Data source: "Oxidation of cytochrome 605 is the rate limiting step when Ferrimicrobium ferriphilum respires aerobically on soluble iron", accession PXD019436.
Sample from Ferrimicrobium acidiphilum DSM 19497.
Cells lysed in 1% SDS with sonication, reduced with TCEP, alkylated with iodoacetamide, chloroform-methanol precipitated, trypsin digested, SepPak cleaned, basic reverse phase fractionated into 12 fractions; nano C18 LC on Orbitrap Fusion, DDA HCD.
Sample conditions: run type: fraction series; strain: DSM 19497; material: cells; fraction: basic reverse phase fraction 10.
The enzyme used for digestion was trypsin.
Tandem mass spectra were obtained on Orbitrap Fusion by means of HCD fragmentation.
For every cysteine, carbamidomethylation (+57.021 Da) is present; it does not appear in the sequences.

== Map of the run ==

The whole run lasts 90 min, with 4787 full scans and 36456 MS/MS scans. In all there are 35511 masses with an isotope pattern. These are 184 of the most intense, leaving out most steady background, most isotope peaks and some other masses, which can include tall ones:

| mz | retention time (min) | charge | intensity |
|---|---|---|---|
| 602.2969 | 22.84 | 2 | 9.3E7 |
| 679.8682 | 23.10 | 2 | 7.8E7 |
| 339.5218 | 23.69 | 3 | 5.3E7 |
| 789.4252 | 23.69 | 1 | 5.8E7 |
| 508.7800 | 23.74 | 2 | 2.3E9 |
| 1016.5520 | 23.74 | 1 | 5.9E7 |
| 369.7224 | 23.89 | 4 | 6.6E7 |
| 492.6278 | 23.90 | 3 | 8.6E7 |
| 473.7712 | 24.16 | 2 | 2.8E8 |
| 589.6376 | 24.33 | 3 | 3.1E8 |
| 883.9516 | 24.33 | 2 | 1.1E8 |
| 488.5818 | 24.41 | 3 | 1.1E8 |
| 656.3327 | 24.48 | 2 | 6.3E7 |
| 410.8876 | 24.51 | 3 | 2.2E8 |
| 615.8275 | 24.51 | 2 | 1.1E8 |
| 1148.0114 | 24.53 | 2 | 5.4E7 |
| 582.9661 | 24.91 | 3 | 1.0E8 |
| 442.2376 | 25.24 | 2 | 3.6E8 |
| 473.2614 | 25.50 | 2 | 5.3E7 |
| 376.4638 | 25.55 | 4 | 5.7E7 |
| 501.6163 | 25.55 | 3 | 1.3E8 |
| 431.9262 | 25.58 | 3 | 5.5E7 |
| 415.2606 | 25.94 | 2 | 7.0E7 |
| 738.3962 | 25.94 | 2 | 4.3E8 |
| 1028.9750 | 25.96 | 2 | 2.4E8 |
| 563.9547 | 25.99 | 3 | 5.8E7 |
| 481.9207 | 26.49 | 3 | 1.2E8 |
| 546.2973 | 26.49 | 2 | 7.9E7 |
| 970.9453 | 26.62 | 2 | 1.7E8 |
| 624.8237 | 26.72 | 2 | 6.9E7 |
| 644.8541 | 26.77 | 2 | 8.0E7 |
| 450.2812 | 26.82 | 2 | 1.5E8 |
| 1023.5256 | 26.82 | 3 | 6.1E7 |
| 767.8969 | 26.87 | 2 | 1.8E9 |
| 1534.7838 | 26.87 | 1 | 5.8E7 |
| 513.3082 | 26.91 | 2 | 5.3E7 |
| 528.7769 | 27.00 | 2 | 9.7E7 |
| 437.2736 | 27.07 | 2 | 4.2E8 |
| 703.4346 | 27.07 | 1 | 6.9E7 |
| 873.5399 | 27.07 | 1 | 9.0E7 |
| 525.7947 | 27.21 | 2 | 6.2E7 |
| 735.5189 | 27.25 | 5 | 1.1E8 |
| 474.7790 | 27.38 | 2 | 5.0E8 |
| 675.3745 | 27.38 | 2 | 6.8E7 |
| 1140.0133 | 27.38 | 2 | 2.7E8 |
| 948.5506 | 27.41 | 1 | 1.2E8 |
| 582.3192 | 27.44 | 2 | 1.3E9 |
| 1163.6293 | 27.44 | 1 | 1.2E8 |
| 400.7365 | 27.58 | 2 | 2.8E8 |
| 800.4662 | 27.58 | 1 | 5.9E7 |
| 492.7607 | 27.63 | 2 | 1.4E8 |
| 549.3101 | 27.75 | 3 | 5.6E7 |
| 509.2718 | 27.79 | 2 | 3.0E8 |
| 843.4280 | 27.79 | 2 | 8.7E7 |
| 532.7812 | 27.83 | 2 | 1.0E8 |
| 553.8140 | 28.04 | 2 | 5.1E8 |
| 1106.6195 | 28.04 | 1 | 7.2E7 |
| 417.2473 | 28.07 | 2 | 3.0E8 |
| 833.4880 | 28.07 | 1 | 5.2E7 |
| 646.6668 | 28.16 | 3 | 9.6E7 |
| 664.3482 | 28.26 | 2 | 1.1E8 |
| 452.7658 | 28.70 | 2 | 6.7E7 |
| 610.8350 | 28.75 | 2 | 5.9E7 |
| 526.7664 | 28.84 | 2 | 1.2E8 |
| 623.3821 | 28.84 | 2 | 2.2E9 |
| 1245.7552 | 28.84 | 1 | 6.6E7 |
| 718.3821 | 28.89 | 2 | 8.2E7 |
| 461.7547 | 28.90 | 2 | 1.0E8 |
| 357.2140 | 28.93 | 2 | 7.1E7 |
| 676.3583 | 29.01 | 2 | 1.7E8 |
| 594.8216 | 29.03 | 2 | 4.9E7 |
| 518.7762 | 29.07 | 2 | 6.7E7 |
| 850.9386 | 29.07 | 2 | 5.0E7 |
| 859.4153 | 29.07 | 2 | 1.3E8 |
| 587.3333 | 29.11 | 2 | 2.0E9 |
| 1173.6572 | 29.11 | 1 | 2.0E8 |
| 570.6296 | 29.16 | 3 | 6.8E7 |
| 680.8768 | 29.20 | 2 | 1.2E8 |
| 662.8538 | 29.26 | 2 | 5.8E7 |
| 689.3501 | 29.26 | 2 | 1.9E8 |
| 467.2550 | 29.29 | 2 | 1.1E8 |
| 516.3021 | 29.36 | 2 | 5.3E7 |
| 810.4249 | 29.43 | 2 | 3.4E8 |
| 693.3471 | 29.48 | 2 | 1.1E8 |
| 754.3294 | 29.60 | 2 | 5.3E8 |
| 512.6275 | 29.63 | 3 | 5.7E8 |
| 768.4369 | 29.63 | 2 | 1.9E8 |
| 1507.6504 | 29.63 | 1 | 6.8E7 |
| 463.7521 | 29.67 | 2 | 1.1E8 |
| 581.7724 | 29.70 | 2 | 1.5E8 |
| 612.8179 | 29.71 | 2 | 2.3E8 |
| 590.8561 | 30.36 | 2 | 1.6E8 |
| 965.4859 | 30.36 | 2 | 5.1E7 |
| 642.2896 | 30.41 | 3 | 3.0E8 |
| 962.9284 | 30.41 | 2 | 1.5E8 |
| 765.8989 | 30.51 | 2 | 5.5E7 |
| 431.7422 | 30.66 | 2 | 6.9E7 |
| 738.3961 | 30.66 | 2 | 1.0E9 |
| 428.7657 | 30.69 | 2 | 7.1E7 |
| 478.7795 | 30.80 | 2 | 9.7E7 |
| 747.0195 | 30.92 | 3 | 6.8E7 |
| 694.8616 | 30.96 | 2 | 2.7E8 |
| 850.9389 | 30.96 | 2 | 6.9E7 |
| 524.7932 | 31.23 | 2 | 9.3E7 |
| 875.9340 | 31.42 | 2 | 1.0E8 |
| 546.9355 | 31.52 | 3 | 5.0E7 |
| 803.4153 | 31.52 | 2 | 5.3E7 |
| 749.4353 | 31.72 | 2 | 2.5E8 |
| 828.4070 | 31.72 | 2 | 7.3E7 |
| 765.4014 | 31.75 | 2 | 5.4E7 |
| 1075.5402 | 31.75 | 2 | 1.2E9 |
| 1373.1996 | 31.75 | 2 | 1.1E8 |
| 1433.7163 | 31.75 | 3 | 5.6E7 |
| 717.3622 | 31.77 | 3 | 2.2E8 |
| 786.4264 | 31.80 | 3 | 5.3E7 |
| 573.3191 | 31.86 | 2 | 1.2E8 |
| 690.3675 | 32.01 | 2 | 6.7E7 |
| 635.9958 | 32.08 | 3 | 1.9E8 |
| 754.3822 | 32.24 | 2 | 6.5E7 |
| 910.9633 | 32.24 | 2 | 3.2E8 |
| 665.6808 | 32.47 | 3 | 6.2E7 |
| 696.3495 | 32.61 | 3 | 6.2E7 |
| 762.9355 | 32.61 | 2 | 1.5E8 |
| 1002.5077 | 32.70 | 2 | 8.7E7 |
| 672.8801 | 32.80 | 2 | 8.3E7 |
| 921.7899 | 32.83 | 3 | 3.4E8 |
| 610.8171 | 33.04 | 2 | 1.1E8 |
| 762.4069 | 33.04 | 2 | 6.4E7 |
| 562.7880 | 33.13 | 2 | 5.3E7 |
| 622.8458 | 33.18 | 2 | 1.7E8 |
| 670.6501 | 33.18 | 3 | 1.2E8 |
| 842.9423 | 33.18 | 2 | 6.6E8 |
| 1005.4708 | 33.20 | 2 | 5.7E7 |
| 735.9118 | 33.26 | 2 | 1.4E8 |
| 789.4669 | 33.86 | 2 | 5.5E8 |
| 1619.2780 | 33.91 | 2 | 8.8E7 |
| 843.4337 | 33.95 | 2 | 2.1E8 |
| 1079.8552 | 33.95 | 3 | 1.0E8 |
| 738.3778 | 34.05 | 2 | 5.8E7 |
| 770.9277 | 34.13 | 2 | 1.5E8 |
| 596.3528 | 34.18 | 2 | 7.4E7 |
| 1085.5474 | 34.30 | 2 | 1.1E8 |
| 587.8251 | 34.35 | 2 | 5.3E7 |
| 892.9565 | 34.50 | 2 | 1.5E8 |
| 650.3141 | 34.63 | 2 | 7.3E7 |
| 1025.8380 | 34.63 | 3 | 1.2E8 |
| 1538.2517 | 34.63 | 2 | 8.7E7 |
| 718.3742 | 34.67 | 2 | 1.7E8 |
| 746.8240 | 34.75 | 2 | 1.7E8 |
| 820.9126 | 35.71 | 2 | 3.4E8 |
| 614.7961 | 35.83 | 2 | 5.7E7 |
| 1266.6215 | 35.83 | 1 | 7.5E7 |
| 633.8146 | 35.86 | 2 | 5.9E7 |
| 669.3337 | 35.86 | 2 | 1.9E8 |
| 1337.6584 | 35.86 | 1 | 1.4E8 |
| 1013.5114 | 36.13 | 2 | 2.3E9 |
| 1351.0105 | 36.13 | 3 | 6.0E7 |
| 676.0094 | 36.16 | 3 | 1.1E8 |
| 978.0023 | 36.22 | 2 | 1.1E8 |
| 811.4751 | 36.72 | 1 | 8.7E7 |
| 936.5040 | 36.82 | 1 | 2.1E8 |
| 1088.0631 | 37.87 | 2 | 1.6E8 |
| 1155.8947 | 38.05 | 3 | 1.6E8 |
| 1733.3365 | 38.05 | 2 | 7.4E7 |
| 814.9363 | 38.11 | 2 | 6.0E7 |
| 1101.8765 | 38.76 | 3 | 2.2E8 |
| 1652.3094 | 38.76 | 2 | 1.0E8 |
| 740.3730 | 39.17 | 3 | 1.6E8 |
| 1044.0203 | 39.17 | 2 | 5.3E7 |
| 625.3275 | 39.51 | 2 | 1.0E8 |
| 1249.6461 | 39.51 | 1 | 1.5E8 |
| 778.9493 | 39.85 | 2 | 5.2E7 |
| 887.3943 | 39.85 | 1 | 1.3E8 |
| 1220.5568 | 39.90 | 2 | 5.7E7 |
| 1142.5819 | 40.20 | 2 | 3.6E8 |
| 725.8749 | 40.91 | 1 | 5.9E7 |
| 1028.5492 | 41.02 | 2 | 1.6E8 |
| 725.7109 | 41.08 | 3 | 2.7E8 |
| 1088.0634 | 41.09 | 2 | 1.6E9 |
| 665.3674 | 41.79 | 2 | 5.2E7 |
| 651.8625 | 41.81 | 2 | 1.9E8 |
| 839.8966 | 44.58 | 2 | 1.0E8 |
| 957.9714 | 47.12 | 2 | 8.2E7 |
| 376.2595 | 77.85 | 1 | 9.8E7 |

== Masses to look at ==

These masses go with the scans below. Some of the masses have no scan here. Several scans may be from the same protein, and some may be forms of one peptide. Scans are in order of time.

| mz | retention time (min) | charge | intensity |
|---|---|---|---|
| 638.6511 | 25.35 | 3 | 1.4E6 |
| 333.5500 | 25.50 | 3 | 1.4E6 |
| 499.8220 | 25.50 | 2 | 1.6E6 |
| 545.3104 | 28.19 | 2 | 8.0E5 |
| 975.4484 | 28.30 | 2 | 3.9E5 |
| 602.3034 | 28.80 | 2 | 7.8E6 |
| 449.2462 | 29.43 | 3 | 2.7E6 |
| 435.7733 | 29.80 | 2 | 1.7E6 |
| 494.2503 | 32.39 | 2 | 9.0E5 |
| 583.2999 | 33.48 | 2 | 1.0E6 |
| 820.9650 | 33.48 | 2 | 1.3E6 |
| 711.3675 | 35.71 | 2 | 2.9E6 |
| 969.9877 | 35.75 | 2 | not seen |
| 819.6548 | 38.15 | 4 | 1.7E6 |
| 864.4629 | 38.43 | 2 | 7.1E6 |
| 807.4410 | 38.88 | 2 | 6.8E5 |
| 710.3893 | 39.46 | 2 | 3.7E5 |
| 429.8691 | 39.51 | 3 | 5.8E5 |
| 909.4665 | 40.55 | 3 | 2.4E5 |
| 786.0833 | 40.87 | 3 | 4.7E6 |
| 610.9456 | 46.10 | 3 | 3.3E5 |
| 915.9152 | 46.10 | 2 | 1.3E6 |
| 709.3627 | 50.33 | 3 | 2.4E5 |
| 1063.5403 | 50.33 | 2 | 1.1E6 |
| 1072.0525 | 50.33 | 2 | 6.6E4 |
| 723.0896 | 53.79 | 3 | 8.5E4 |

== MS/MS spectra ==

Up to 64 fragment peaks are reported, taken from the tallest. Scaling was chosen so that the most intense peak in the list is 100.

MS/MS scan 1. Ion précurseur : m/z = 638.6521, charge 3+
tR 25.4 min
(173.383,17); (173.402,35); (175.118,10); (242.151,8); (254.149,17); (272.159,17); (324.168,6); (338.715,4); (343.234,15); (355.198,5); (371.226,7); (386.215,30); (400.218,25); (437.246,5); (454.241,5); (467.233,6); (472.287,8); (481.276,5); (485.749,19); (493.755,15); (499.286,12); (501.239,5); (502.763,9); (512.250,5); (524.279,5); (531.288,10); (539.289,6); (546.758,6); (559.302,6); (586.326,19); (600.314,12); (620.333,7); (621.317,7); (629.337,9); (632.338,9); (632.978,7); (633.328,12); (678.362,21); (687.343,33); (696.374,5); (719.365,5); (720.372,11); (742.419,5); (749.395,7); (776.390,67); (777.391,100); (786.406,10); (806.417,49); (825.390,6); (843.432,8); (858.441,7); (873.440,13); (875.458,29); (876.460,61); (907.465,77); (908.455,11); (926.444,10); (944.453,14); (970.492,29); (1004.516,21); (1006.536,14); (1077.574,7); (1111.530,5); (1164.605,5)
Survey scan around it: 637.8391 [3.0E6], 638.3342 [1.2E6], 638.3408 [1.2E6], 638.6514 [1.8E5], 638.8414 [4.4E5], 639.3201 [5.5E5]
Peptide call: SVHLSATM(+15.99)TPSVSVDPNR
Probability correct: 99%
Other possibilities: none close
Protein: Large ribosomal subunit protein uL1 (rplA, A0A0D8FYQ8)
Peak identities:
- y1+, 175.118
- y3+, 386.215
- y4+, 501.239
- y5+, 600.314
- y6+, 687.343
- y7+, 786.406
- y8+, 873.440
- y9+, 970.492
- y9++, 485.749
- b3+, 324.168
- b4+, 437.246
- b5+, 524.279
- b7+, 696.374
- b9+, 944.453
- b7-H2O+, 678.362
- b8-H2O+, 825.390
- b9-H2O+, 926.444
- b10-H2O++, 512.250
- prec-NH3+++, 632.978
- int. LSA-H2O, 254.149
- int. LSA, 272.159

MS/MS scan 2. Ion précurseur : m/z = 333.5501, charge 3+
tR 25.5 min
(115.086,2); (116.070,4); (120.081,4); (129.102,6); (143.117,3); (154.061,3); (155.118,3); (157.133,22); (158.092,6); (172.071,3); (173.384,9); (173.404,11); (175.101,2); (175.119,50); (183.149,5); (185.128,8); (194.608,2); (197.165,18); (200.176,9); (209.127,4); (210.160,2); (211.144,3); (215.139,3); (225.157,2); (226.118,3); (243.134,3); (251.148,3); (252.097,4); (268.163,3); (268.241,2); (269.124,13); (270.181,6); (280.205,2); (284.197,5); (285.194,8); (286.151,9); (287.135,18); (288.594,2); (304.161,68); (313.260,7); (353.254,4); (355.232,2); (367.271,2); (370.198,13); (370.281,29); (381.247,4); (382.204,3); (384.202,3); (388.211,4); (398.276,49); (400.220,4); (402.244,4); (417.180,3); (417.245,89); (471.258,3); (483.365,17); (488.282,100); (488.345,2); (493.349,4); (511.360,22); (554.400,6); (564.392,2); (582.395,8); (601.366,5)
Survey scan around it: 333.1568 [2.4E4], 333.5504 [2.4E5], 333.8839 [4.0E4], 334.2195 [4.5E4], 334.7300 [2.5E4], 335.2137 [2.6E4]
Peptide call: KVGLLAIER
Probability correct: 99%
Other possibilities: none close
Protein: Glycerol-3-phosphate responsive antiterminator (FEAC_21430, A0A0D8FV75)
Peak identities:
- y1+, 175.119
- y2+, 304.161
- y3+, 417.245
- y3++, 209.127
- y4+, 488.282
- y5+, 601.366
- b3+, 285.194
- b4+, 398.276
- b5+, 511.360
- b6+, 582.395
- y1-NH3+, 158.092
- y2-H2O+, 286.151
- y2-NH3+, 287.135
- y3-NH3+, 400.220
- y4-NH3+, 471.258
- b2-H2O+, 210.160
- b2-NH3+, 211.144
- b3-NH3+, 268.163
- b4-NH3+, 381.247
- b5-H2O+, 493.349
- b6-H2O+, 564.392
- a2+, 200.176
- a4+, 370.281
- a5+, 483.365
- a6+, 554.400
- int. LA-CO, 157.133
- int. LA, 185.128
- int. IE-CO, 215.139
- int. IE, 243.134
- int. VGL, 270.181
- int. GLL, 284.197
- int. GLLA, 355.232

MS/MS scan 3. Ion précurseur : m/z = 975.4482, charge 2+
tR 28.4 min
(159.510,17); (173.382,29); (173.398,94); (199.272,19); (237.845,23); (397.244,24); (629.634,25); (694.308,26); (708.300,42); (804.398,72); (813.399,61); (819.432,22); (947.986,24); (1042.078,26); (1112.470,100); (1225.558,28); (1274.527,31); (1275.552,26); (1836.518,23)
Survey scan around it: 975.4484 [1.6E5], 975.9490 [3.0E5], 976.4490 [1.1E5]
Peptide call: unassigned

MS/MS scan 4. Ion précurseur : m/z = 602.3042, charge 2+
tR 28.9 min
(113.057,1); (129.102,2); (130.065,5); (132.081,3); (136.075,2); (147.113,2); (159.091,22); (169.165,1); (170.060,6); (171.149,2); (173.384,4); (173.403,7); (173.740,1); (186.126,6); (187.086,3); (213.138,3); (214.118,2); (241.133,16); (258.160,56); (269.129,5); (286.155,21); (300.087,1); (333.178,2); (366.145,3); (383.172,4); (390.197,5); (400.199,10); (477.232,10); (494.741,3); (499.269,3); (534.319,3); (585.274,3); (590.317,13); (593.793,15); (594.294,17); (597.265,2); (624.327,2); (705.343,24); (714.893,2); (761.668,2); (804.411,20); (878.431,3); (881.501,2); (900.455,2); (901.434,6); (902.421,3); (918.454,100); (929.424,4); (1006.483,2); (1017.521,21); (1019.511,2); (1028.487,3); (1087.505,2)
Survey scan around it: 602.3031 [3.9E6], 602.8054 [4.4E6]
Peptide call: WVNVDLSGGEK
Probability correct: 99%
Other possibilities: none close
Protein: Vegetative protein 296 (sufC2, A0A0D8FY49)
Peak identities:
- y1+, 147.113
- y3+, 333.178
- y4+, 390.197
- y5+, 477.232
- y6+, 590.317
- y7+, 705.343
- y8+, 804.411
- y9+, 918.454
- y10+, 1017.521
- b2+, 286.155
- b3+, 400.199
- b4+, 499.269
- y1-H2O+, 129.102
- y9-NH3+, 901.434
- b3-NH3+, 383.172
- b5-NH3+, 597.265
- a2+, 258.160
- prec-NH3++, 593.793
- int. VN-CO, 186.126
- int. VN, 214.118
- imm(W), 159.091
- prec-NH3++ iso1, 594.294

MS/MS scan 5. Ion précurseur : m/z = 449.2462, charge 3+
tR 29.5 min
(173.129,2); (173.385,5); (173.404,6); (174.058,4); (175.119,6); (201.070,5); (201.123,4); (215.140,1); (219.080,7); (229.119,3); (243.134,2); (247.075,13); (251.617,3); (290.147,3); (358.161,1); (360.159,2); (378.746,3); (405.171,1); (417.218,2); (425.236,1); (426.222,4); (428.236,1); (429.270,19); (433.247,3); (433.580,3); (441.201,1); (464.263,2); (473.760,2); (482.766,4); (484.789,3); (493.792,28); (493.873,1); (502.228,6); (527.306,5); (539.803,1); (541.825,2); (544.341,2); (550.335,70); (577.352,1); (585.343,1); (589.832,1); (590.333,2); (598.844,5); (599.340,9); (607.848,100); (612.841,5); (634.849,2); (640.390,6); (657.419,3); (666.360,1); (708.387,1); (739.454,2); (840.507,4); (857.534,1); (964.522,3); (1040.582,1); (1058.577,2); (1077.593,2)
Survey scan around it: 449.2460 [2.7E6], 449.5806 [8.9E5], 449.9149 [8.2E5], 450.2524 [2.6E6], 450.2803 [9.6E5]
Peptide call: MDLETVIVNRR
Probability correct: 99%
Other possibilities: none close
Protein: Putative enoyl-CoA hydratase echA8 (echA83, A0A0D8FVV3)
Peak identities:
- y1+, 175.119
- y5+, 657.419
- y6++, 378.746
- y7+, 857.534
- y7++, 429.270
- y8++, 493.792
- y9++, 550.335
- y10++, 607.848
- b2+, 247.075
- b3+, 360.159
- y3-NH3+, 428.236
- y4-NH3+, 527.306
- y5-NH3+, 640.390
- y6-NH3+, 739.454
- y7-NH3+, 840.507
- y8-H2O++, 484.789
- y9-NH3++, 541.825
- y10-H2O++, 598.844
- y10-NH3++, 599.340
- a2+, 219.080
- int. TV-CO, 173.129
- int. TV, 201.123
- int. LE-CO, 215.140
- int. DL, 229.119
- int. LE, 243.134
- int. DLE, 358.161

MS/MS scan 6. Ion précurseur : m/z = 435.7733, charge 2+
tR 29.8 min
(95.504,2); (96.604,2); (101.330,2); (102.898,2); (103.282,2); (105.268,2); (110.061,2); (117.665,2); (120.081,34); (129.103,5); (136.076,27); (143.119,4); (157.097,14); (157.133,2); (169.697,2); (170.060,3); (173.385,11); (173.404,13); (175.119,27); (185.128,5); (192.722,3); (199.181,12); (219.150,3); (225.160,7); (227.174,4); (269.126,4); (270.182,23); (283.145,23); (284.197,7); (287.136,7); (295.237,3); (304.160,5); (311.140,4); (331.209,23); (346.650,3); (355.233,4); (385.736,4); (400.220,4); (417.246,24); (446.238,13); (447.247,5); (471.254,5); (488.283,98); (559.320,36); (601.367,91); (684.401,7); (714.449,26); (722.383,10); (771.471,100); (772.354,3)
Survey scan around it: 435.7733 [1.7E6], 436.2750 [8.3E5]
Relative to scan 2, this peptide measures about 128.10 Da lighter. The peaks in common include that scan's y1+, y2+, y3+, y4+ and y5+. Shifted by that mass: that scan's b3+ to 157.097 (b2+ here), b4+ to 270.182 (b3+ here).
Peptide call: VGLLAIER
Probability correct: 99%
Other possibilities: none close
Protein: Glycerol-3-phosphate responsive antiterminator (FEAC_21430, A0A0D8FV75)
Peak identities:
- y1+, 175.119
- y2+, 304.160
- y3+, 417.246
- y4+, 488.283
- y5+, 601.367
- y6+, 714.449
- y7+, 771.471
- b2+, 157.097
- b3+, 270.182
- y2-NH3+, 287.136
- y3-NH3+, 400.220
- y4-NH3+, 471.254
- a2+, 129.103
- int. LA-CO, 157.133
- int. LA, 185.128
- int. LL-CO, 199.181
- int. LL, 227.174
- int. GLL, 284.197
- int. GLLA, 355.233

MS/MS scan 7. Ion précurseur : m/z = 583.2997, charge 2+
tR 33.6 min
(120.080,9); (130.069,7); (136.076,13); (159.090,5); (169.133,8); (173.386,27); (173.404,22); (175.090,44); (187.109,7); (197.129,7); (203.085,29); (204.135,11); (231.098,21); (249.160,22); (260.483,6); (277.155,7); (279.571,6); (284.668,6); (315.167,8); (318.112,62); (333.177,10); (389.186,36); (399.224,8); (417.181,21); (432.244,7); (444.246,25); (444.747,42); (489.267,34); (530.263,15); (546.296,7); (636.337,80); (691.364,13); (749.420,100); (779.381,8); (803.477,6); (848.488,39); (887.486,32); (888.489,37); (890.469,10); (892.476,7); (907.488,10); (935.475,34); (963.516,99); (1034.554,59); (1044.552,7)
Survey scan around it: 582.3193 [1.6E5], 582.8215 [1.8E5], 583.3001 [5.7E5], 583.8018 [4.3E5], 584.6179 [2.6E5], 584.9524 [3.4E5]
Peptide call: MADVLFGVEGK
Probability correct: 99%
Other possibilities: none close
Protein: Proline--tRNA ligase (proS, A0A0D8FWE4)
Peak identities:
- y2+, 204.135
- y3+, 333.177
- y4+, 432.244
- y5+, 489.267
- y6+, 636.337
- y7+, 749.420
- y8+, 848.488
- y9+, 963.516
- y10+, 1034.554
- b2+, 203.085
- b3+, 318.112
- b4+, 417.181
- b5+, 530.263
- y2-NH3+, 187.109
- y3-H2O+, 315.167
- a2+, 175.090
- a4+, 389.186
- int. ADVL, 399.224
- imm(F), 120.080

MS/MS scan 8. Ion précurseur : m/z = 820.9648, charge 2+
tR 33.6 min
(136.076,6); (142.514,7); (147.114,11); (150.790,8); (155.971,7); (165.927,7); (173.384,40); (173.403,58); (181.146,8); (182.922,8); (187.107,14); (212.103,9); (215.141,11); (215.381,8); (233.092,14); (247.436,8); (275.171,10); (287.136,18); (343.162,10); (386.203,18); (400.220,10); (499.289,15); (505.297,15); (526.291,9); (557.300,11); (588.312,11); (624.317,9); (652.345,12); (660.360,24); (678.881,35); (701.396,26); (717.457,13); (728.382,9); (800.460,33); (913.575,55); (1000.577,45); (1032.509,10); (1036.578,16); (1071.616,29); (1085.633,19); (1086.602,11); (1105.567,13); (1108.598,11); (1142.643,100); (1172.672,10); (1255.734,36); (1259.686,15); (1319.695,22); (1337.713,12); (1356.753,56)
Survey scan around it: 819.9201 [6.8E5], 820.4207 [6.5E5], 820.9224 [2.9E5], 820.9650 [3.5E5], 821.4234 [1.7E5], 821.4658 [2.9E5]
Peptide call: VSAQLGGDPVVLSASLK
Probability correct: 99%
Other possibilities: none close
Protein: Ribosome-binding ATPase YchF (ychF, A0A0D8FXZ4)
Peak identities:
- y1+, 147.114
- y5+, 505.297
- y7+, 717.457
- y9+, 913.575
- y11+, 1085.633
- y12+, 1142.643
- y13+, 1255.734
- b2+, 187.107
- b4+, 386.203
- b5+, 499.289
- int. SAQ, 287.136
- int. LGGD, 343.162
- int. SAQL, 400.220
Looks chimeric with: VSVPSTATVVINVAER, charge 2, m/z 821.46; its peaks: y5+ 588.312, y6+ 701.396, y7+ 800.460, y9+ 1000.577, y10+ 1071.616, y11+ 1172.672, y13+ 1356.753

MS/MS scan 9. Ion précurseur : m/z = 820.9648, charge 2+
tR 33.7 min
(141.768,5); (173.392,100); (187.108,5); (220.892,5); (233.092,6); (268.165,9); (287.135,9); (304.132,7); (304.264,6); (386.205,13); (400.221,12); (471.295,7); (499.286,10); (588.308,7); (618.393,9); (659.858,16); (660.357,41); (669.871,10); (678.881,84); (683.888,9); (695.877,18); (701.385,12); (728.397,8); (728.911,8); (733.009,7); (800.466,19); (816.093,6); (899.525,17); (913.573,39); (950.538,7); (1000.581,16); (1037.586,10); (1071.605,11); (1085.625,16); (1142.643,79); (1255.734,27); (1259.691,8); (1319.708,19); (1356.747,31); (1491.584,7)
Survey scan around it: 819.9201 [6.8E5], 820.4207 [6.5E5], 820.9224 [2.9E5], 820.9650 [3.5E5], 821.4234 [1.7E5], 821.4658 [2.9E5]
Same precursor as scan 8 and at about the same time. Recurring here: scan 8's b2+, b4+, b5+, y9+, y11+, y12+ and y13+.
Peptide call: VSAQLGGDPVVLSASLK
Probability correct: 90%
Other possibilities: none close
Protein: Ribosome-binding ATPase YchF (ychF, A0A0D8FXZ4)
Peak identities:
- y6+, 618.393
- y9+, 913.573
- y11+, 1085.625
- y12+, 1142.643
- y13+, 1255.734
- b2+, 187.108
- b4+, 386.205
- b5+, 499.286
- y14-NH3++, 683.888
- a5+, 471.295
- int. SAQ, 287.135
- int. SAQL, 400.221
Looks chimeric with: VSVPSTATVVINVAER, charge 2, m/z 821.46; its peaks: y5+ 588.308, y7+ 800.466, y9+ 1000.581, y12+ 1259.691, y13+ 1356.747

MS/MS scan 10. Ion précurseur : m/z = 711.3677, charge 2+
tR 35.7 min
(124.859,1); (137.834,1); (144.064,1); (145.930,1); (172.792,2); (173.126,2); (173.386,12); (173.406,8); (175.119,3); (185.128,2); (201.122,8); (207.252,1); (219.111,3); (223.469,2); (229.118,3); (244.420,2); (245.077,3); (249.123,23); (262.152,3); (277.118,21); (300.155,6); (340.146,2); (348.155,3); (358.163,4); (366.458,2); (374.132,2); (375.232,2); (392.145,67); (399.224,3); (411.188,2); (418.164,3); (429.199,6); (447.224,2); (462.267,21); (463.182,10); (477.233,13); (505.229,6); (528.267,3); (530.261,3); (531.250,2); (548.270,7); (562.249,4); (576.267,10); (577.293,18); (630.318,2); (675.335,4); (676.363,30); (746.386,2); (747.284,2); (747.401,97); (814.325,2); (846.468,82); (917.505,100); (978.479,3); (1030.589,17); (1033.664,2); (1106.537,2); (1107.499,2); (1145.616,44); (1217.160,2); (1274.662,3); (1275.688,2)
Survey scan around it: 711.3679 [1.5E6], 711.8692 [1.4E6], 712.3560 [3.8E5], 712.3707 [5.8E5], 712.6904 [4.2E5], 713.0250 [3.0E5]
Peptide call: FEDIAVAVDSISR
Probability correct: 99%
Other possibilities: none close
Protein: Putative FAD-linked oxidoreductase (FEAC_13410, A0A0D8FV77)
Peak identities:
- y1+, 175.119
- y2+, 262.152
- y3+, 375.232
- y4+, 462.267
- y5+, 577.293
- y6+, 676.363
- y7+, 747.401
- y8+, 846.468
- y9+, 917.505
- y10+, 1030.589
- y11+, 1145.616
- y12+, 1274.662
- b2+, 277.118
- b3+, 392.145
- b4+, 505.229
- b5+, 576.267
- b6+, 675.335
- b3-H2O+, 374.132
- a2+, 249.123
- a4+, 477.233
- a5+, 548.270
- int. IA, 185.128
- int. SI, 201.122
- int. DI, 229.118
- int. ED, 245.077
- int. DIA, 300.155
- int. EDI, 358.163
- int. DIAV, 399.224
- int. EDIA, 429.199

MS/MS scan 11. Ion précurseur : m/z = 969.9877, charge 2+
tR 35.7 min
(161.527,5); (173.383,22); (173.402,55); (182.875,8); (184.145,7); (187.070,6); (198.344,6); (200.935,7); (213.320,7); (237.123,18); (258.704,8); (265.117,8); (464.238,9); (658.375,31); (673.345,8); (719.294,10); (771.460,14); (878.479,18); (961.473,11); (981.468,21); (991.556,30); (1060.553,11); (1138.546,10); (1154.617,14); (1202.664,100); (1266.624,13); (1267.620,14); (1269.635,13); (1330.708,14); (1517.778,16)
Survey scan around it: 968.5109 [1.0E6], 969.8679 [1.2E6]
Peptide call: TYGTGEQPNLTSLLSETK
Probability correct: 90%
Other possibilities: none close
Protein: 2-succinyl-6-hydroxy-2, 4-cyclohexadiene-1-carboxylate synthase (menH, A0A0D8FRC3)
Peak identities:
- y4+, 464.238
- y8+, 878.479
- y9+, 991.556
- y11+, 1202.664
- y12+, 1330.708
- b2+, 265.117
- b7-H2O+, 719.294
- a2+, 237.123
- prec-NH3++, 961.473
- int. GE, 187.070

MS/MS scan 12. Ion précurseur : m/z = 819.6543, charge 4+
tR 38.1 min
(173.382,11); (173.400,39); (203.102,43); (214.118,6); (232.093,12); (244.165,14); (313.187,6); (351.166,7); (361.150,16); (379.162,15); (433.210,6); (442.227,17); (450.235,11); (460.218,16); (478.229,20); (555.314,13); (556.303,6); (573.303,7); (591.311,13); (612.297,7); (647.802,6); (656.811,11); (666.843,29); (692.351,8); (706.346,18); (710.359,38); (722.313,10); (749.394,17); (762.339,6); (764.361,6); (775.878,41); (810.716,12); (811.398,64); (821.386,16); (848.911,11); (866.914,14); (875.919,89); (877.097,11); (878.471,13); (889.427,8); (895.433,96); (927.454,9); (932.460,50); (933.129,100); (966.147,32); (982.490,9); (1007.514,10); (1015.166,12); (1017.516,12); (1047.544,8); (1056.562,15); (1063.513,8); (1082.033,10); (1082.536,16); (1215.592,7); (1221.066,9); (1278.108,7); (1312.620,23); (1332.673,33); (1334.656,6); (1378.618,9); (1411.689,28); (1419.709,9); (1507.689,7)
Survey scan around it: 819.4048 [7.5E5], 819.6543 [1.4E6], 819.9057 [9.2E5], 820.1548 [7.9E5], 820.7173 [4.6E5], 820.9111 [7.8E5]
Peptide call: SGSFVLGPTHEEAVIEAMSPDIESYRDLPK with an M+1 precursor
Probability correct: 99%
Other possibilities: none close
Protein: Proline--tRNA ligase (proS, A0A0D8FWE4)
Peak identities:
- y2+, 244.165
- y7+, 878.471
- y8+, 1007.514
- y11+, 1332.673
- y11++, 666.843
- y12+, 1419.709
- y12++, 710.359
- y13++, 775.878
- y14++, 811.398
- y15++, 875.919
- y16++, 932.460
- y18++, 1017.516
- y19++, 1082.033
- y24+++, 895.433
- y25+++, 933.129
- y26+++, 966.147
- y27+++, 1015.166
- b3+, 232.093
- b4+, 379.162
- b5+, 478.229
- b6+, 591.311
- b13+, 1312.620
- b13++, 656.811
- b14+, 1411.689
- b14++, 706.346
- y15-H2O++, 866.914
- b4-H2O+, 361.150
- b5-H2O+, 460.218
- b6-H2O+, 573.303
- b13-H2O++, 647.802
- a4+, 351.166
- a5+, 450.235
- y19++ iso1, 1082.536

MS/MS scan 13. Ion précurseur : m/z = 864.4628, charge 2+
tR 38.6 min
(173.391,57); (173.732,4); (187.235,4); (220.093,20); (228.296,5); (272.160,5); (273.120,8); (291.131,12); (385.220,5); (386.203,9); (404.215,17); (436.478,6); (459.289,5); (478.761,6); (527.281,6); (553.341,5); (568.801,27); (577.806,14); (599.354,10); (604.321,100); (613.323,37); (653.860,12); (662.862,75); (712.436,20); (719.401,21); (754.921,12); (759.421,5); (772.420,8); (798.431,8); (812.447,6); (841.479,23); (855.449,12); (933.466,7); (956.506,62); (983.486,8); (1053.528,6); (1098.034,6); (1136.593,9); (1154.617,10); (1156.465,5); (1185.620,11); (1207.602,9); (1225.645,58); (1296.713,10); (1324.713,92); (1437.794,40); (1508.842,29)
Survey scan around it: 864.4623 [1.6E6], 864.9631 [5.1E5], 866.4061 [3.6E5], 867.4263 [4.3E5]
Peptide call: RLDTIIEDPTAVLASN
Probability correct: 99%
Other possibilities: none close
Protein: 3-hydroxybutyryl-CoA dehydrogenase (fadB21, A0A0D8FYK9)
Peak identities:
- y2+, 220.093
- y3+, 291.131
- y4+, 404.215
- y8+, 772.420
- b3+, 385.220
- b5+, 599.354
- b6+, 712.436
- b7+, 841.479
- b8+, 956.506
- b8++, 478.761
- b9++, 527.281
- b10+, 1154.617
- b10++, 577.806
- b11+, 1225.645
- b11++, 613.323
- b12+, 1324.713
- b12++, 662.862
- b13+, 1437.794
- b13++, 719.401
- b14+, 1508.842
- b14++, 754.921
- b15++, 798.431
- y3-H2O+, 273.120
- y4-H2O+, 386.203
- b10-H2O+, 1136.593
- b10-H2O++, 568.801
- b11-H2O++, 604.321
- b12-H2O++, 653.860
- a12+, 1296.713
- prec-H2O++, 855.449
- int. TAV, 272.160

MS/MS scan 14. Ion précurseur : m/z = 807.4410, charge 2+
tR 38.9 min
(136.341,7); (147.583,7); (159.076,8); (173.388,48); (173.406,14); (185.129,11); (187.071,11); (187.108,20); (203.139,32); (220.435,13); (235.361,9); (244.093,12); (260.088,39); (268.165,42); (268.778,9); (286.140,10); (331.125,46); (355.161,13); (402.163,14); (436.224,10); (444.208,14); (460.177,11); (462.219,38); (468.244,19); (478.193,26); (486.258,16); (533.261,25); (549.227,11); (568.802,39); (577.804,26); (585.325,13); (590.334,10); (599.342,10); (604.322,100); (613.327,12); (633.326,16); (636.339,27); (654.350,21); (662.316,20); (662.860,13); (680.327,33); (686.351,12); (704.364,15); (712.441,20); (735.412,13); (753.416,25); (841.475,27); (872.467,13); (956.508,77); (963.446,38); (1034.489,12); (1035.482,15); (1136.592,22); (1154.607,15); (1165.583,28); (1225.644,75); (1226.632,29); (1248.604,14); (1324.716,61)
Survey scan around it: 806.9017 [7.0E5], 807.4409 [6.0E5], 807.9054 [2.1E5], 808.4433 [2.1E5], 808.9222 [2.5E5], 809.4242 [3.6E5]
Against scan 13, the neutral mass is about 114.04 Da lighter. Recurring here: scan 13's b7+, b8+, b10+, b10++, b11+, b11++, b12+ and b12++.
Peptide call: RLDTIIEDPTAVLAS
Probability correct: 99%
Other possibilities: none close
Protein: 3-hydroxybutyryl-CoA dehydrogenase (fadB21, A0A0D8FYK9)
Peak identities:
- b5+, 599.342
- b6+, 712.441
- b7+, 841.475
- b8+, 956.508
- b10+, 1154.607
- b10++, 577.804
- b11+, 1225.644
- b11++, 613.327
- b12+, 1324.716
- b12++, 662.860
- y2-H2O+, 159.076
- b10-H2O+, 1136.592
- b10-H2O++, 568.802
- b11-H2O++, 604.322
- b12-NH3++, 654.350

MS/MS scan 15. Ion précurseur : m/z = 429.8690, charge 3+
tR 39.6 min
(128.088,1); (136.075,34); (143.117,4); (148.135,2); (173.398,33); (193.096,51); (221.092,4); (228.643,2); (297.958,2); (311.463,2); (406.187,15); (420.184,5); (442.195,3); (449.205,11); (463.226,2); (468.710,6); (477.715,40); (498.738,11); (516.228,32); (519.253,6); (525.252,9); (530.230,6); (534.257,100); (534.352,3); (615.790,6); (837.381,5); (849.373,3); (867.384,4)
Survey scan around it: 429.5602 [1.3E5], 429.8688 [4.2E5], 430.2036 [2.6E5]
Peptide call: no reliable match

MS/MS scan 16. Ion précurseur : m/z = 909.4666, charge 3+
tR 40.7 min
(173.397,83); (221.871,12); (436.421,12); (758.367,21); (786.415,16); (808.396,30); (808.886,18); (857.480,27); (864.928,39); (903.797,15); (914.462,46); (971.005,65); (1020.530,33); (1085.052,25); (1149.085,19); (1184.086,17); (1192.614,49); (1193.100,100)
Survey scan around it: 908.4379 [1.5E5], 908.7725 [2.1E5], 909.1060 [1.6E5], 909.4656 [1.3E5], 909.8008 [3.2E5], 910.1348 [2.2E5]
Peptide call: AASISEQVLVLTDGSDDHLLTGLESR
Probability correct: 90%
Other possibilities: none close
Protein: Primosomal protein N (priA1, A0A0D8FVR5)
Peak identities:
- y15++, 808.396
- y16++, 864.928
- y17++, 914.462
- y18++, 971.005
- y19++, 1020.530
- y21++, 1149.085
- y22++, 1192.614
- b8+, 786.415
- y22-NH3++, 1184.086
- prec-NH3+++, 903.797

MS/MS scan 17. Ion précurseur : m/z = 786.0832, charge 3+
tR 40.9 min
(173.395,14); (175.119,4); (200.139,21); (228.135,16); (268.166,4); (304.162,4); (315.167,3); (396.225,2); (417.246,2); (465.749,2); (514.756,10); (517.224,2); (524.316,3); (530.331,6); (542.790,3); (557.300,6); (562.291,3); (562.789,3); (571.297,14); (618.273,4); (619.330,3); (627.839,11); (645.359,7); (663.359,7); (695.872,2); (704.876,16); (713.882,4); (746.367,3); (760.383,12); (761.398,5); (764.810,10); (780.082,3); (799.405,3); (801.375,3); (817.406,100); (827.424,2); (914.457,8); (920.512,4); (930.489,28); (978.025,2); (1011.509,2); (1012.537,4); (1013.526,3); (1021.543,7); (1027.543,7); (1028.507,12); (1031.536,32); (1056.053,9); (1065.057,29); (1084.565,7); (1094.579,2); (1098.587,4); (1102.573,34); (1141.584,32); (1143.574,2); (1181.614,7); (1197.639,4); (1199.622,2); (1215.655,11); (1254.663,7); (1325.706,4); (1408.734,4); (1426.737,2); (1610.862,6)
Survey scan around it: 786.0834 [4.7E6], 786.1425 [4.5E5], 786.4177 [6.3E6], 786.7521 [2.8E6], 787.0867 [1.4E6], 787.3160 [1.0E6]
Peptide call: NLSSDTKPNALIATLGDDLLER
Probability correct: 99%
Other possibilities: none close
Protein: site-specific DNA-methyltransferase (adenine-specific) (hsdM, A0A0D8FU30)
Peak identities:
- y1+, 175.119
- y2+, 304.162
- y3+, 417.246
- y4+, 530.331
- y5+, 645.359
- y6+, 760.383
- y7+, 817.406
- y8+, 930.489
- y8++, 465.749
- y9+, 1031.536
- y10+, 1102.573
- y11+, 1215.655
- y15+, 1610.862
- y17++, 920.512
- y18++, 978.025
- y19++, 1021.543
- y20++, 1065.057
- b2+, 228.135
- b3+, 315.167
- b5+, 517.224
- b6+, 618.273
- b7+, 746.367
- b10+, 1028.507
- b10++, 514.756
- b11+, 1141.584
- b11++, 571.297
- b12+, 1254.663
- b12++, 627.839
- b13+, 1325.706
- b13++, 663.359
- b14++, 713.882
- y9-H2O+, 1013.526
- y10-H2O+, 1084.565
- y10-H2O++, 542.790
- y11-H2O+, 1197.639
- y19-H2O++, 1012.537
- y20-H2O++, 1056.053
- b11-H2O++, 562.291
- b12-NH3++, 619.330
- b14-H2O+, 1408.734
- b14-H2O++, 704.876
- a2+, 200.139
- prec-H2O+++, 780.082
- int. PNAL, 396.225
- b11-H2O++ iso1, 562.789

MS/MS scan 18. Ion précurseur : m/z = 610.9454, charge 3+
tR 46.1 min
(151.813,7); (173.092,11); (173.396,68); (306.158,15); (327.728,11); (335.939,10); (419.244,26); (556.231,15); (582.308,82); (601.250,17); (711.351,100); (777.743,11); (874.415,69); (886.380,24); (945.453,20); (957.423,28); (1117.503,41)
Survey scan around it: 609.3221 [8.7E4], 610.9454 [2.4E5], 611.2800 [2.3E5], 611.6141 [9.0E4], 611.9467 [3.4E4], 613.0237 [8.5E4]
Peptide call: AEGDDLLGDAYEYLMR
Probability correct: 99%
Other possibilities: none close
Protein: site-specific DNA-methyltransferase (adenine-specific) (hsdM, A0A0D8FU30)
Peak identities:
- y2+, 306.158
- y3+, 419.244
- y4+, 582.308
- y5+, 711.351
- y6+, 874.415
- y7+, 945.453
- y9+, 1117.503
- b6+, 601.250
- b9+, 886.380
- b10+, 957.423
- a2+, 173.092

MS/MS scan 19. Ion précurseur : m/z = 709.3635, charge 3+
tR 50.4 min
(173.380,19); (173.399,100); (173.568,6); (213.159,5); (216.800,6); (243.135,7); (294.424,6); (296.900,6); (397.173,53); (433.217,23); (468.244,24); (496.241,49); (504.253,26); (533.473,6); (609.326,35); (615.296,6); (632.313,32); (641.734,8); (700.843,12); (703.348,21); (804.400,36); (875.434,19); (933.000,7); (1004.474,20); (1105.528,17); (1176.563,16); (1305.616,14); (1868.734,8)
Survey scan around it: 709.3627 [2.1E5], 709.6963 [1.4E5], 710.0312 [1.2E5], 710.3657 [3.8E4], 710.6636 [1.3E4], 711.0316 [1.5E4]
Peptide call: (-17.03)-QGLDVIVIEATEATAQAGSNR
Probability correct: 99%
Other possibilities: none close
Protein: 3-hydroxybutyryl-CoA dehydrogenase (fadB21, A0A0D8FYK9)
Peak identities:
- y4+, 433.217
- y5+, 504.253
- y6+, 632.313
- y7+, 703.348
- y8+, 804.400
- y9+, 875.434
- y10+, 1004.474
- y11+, 1105.528
- y12+, 1176.563
- y13+, 1305.616
- b4+, 397.173
- b5+, 496.241
- b6+, 609.326
- y14-H2O++, 700.843
- a5+, 468.244
- int. VI, 213.159
- int. IE, 243.135

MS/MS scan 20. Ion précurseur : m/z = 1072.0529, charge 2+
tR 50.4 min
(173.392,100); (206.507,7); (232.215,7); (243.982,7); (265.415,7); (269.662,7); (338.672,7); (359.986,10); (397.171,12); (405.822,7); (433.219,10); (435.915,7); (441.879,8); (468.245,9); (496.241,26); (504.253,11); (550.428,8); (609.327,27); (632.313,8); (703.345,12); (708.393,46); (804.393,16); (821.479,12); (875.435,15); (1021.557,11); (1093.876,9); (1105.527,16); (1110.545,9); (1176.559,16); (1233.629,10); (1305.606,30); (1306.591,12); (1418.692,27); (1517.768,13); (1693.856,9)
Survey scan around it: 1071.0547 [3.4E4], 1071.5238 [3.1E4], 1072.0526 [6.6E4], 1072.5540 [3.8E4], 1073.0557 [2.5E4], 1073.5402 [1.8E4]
Compared with scan 19, the neutral mass is about 17.02 Da heavier. Recurring here: scan 19's y5+, y6+, y7+, y8+, y9+, y11+, y12+ and y13+.
Peptide call: QGLDVIVIEATEATAQAGSNR
Probability correct: 99%
Other possibilities: none close
Protein: 3-hydroxybutyryl-CoA dehydrogenase (fadB21, A0A0D8FYK9)
Peak identities:
- y4+, 433.219
- y5+, 504.253
- y6+, 632.313
- y7+, 703.345
- y8+, 804.393
- y9+, 875.435
- y11+, 1105.527
- y12+, 1176.559
- y13+, 1305.606
- y14+, 1418.692
- y15+, 1517.768
- b4-NH3+, 397.171
- b5-NH3+, 496.241
- b6-NH3+, 609.327
- b7-NH3+, 708.393
- b8-NH3+, 821.479
- b10-NH3+, 1021.557
- b17-NH3+, 1693.856

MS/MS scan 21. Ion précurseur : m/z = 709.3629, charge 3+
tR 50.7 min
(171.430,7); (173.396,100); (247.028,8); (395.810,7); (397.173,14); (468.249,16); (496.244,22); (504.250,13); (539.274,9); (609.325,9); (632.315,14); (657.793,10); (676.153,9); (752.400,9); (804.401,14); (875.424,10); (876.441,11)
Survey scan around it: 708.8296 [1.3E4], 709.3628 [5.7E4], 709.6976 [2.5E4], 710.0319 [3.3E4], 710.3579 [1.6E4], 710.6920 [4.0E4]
The same precursor as scan 19 and at about the same time. The peaks in common include scan 19's b4+, b5+, b6+, y5+, y6+, y8+ and y9+.
Peptide call: (-17.03)-QGLDVIVIEATEATAQAGSNR
Probability correct: 90%
Other possibilities: none close
Protein: 3-hydroxybutyryl-CoA dehydrogenase (fadB21, A0A0D8FYK9)
Peak identities:
- y5+, 504.250
- y6+, 632.315
- y8+, 804.401
- y9+, 875.424
- b4+, 397.173
- b5+, 496.244
- b6+, 609.325
- a5+, 468.249

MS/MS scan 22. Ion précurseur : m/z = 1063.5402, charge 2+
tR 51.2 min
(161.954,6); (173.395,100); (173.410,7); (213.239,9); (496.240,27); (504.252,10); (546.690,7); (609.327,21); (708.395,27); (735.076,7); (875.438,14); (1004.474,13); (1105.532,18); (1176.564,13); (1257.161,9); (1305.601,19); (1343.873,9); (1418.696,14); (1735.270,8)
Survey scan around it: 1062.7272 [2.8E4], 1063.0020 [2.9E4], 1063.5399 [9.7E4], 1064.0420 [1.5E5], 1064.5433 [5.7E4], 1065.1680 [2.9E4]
The same neutral mass as scan 21, at another charge. Recurring here: that scan's b5+, b6+, y5+ and y9+.
Peptide call: (-17.03)-QGLDVIVIEATEATAQAGSNR
Probability correct: 90%
Other possibilities: none close
Protein: 3-hydroxybutyryl-CoA dehydrogenase (fadB21, A0A0D8FYK9)
Peak identities:
- y5+, 504.252
- y9+, 875.438
- y10+, 1004.474
- y11+, 1105.532
- y12+, 1176.564
- y13+, 1305.601
- y14+, 1418.696
- b5+, 496.240
- b6+, 609.327
- b7+, 708.395

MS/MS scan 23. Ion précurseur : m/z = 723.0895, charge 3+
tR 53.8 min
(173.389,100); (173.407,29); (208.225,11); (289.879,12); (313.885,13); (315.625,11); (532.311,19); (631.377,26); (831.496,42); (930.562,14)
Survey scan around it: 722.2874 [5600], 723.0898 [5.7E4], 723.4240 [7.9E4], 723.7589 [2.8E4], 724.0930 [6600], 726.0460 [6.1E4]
Peptide call: VVWPLEVAPFVVSIVGVGATK
Probability correct: 60%
Other possibilities: none close
Protein: Proline--tRNA ligase (proS, A0A0D8FWE4), if the peptide is right
Peak identities:
- y6+, 532.311
- y7+, 631.377
- y9+, 831.496
- y10+, 930.562

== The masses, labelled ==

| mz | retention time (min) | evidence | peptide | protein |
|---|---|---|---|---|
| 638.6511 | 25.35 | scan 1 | SVHLSATM(+15.99)TPSVSVDPNR | rplA |
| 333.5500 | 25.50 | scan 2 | KVGLLAIER | Glycerol-3-phosphate responsive antiterminator (A0A0D8FV75) |
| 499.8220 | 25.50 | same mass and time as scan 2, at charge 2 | KVGLLAIER | Glycerol-3-phosphate responsive antiterminator (A0A0D8FV75) |
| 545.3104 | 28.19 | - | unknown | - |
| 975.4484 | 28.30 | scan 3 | unknown | - |
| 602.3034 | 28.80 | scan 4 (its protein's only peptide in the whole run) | WVNVDLSGGEK | sufC2 (rests on one peptide) |
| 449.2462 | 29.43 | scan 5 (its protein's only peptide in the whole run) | MDLETVIVNRR | echA83 (rests on one peptide) |
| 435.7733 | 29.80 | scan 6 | VGLLAIER | Glycerol-3-phosphate responsive antiterminator (A0A0D8FV75) |
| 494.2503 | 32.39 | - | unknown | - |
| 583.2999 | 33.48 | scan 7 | MADVLFGVEGK | proS |
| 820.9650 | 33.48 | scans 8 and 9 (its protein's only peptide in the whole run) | VSAQLGGDPVVLSASLK | ychF (rests on one peptide) |
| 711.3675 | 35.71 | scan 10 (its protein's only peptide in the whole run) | FEDIAVAVDSISR | Putative FAD-linked oxidoreductase (A0A0D8FV77) (rests on one peptide) |
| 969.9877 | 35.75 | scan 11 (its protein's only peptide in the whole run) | TYGTGEQPNLTSLLSETK | menH (rests on one peptide) |
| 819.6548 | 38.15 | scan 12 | SGSFVLGPTHEEAVIEAMSPDIESYRDLPK with an M+1 precursor | proS |
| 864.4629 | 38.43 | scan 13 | RLDTIIEDPTAVLASN | fadB21 |
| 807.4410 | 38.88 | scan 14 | RLDTIIEDPTAVLAS | fadB21 |
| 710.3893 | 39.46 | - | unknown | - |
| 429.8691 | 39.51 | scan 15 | unknown | - |
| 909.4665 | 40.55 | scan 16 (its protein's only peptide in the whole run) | AASISEQVLVLTDGSDDHLLTGLESR | priA1 (rests on one peptide) |
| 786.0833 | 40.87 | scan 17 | NLSSDTKPNALIATLGDDLLER | hsdM |
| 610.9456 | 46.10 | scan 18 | AEGDDLLGDAYEYLMR | hsdM |
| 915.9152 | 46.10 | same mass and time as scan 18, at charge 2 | AEGDDLLGDAYEYLMR | hsdM |
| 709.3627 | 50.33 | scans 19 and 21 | (-17.03)-QGLDVIVIEATEATAQAGSNR | fadB21 |
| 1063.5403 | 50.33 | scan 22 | (-17.03)-QGLDVIVIEATEATAQAGSNR | fadB21 |
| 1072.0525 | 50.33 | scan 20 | QGLDVIVIEATEATAQAGSNR | fadB21 |
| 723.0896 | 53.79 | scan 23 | VVWPLEVAPFVVSIVGVGATK (uncertain) | proS, if the peptide is right |

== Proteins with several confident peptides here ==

- Scans 2 and 6: 2 peptides of Glycerol-3-phosphate responsive antiterminator (FEAC_21430, A0A0D8FV75). These scans cover residues 104-112 of its 196 residues.
- Scans 7 and 12: 2 peptides of Proline--tRNA ligase (proS, A0A0D8FWE4). These scans cover residues 89-129 of its 572 residues. Scan 23 may belong here too.
- Scans 13, 14, 19, 20, 21 and 22: 3 peptides of 3-hydroxybutyryl-CoA dehydrogenase (fadB21, A0A0D8FYK9). These scans cover residues 24-44 and 102-117 of its 284 residues.
- Scans 17 and 18: 2 peptides of site-specific DNA-methyltransferase (adenine-specific) (hsdM, A0A0D8FU30). These scans cover residues 132-147 and 528-549 of its 810 residues.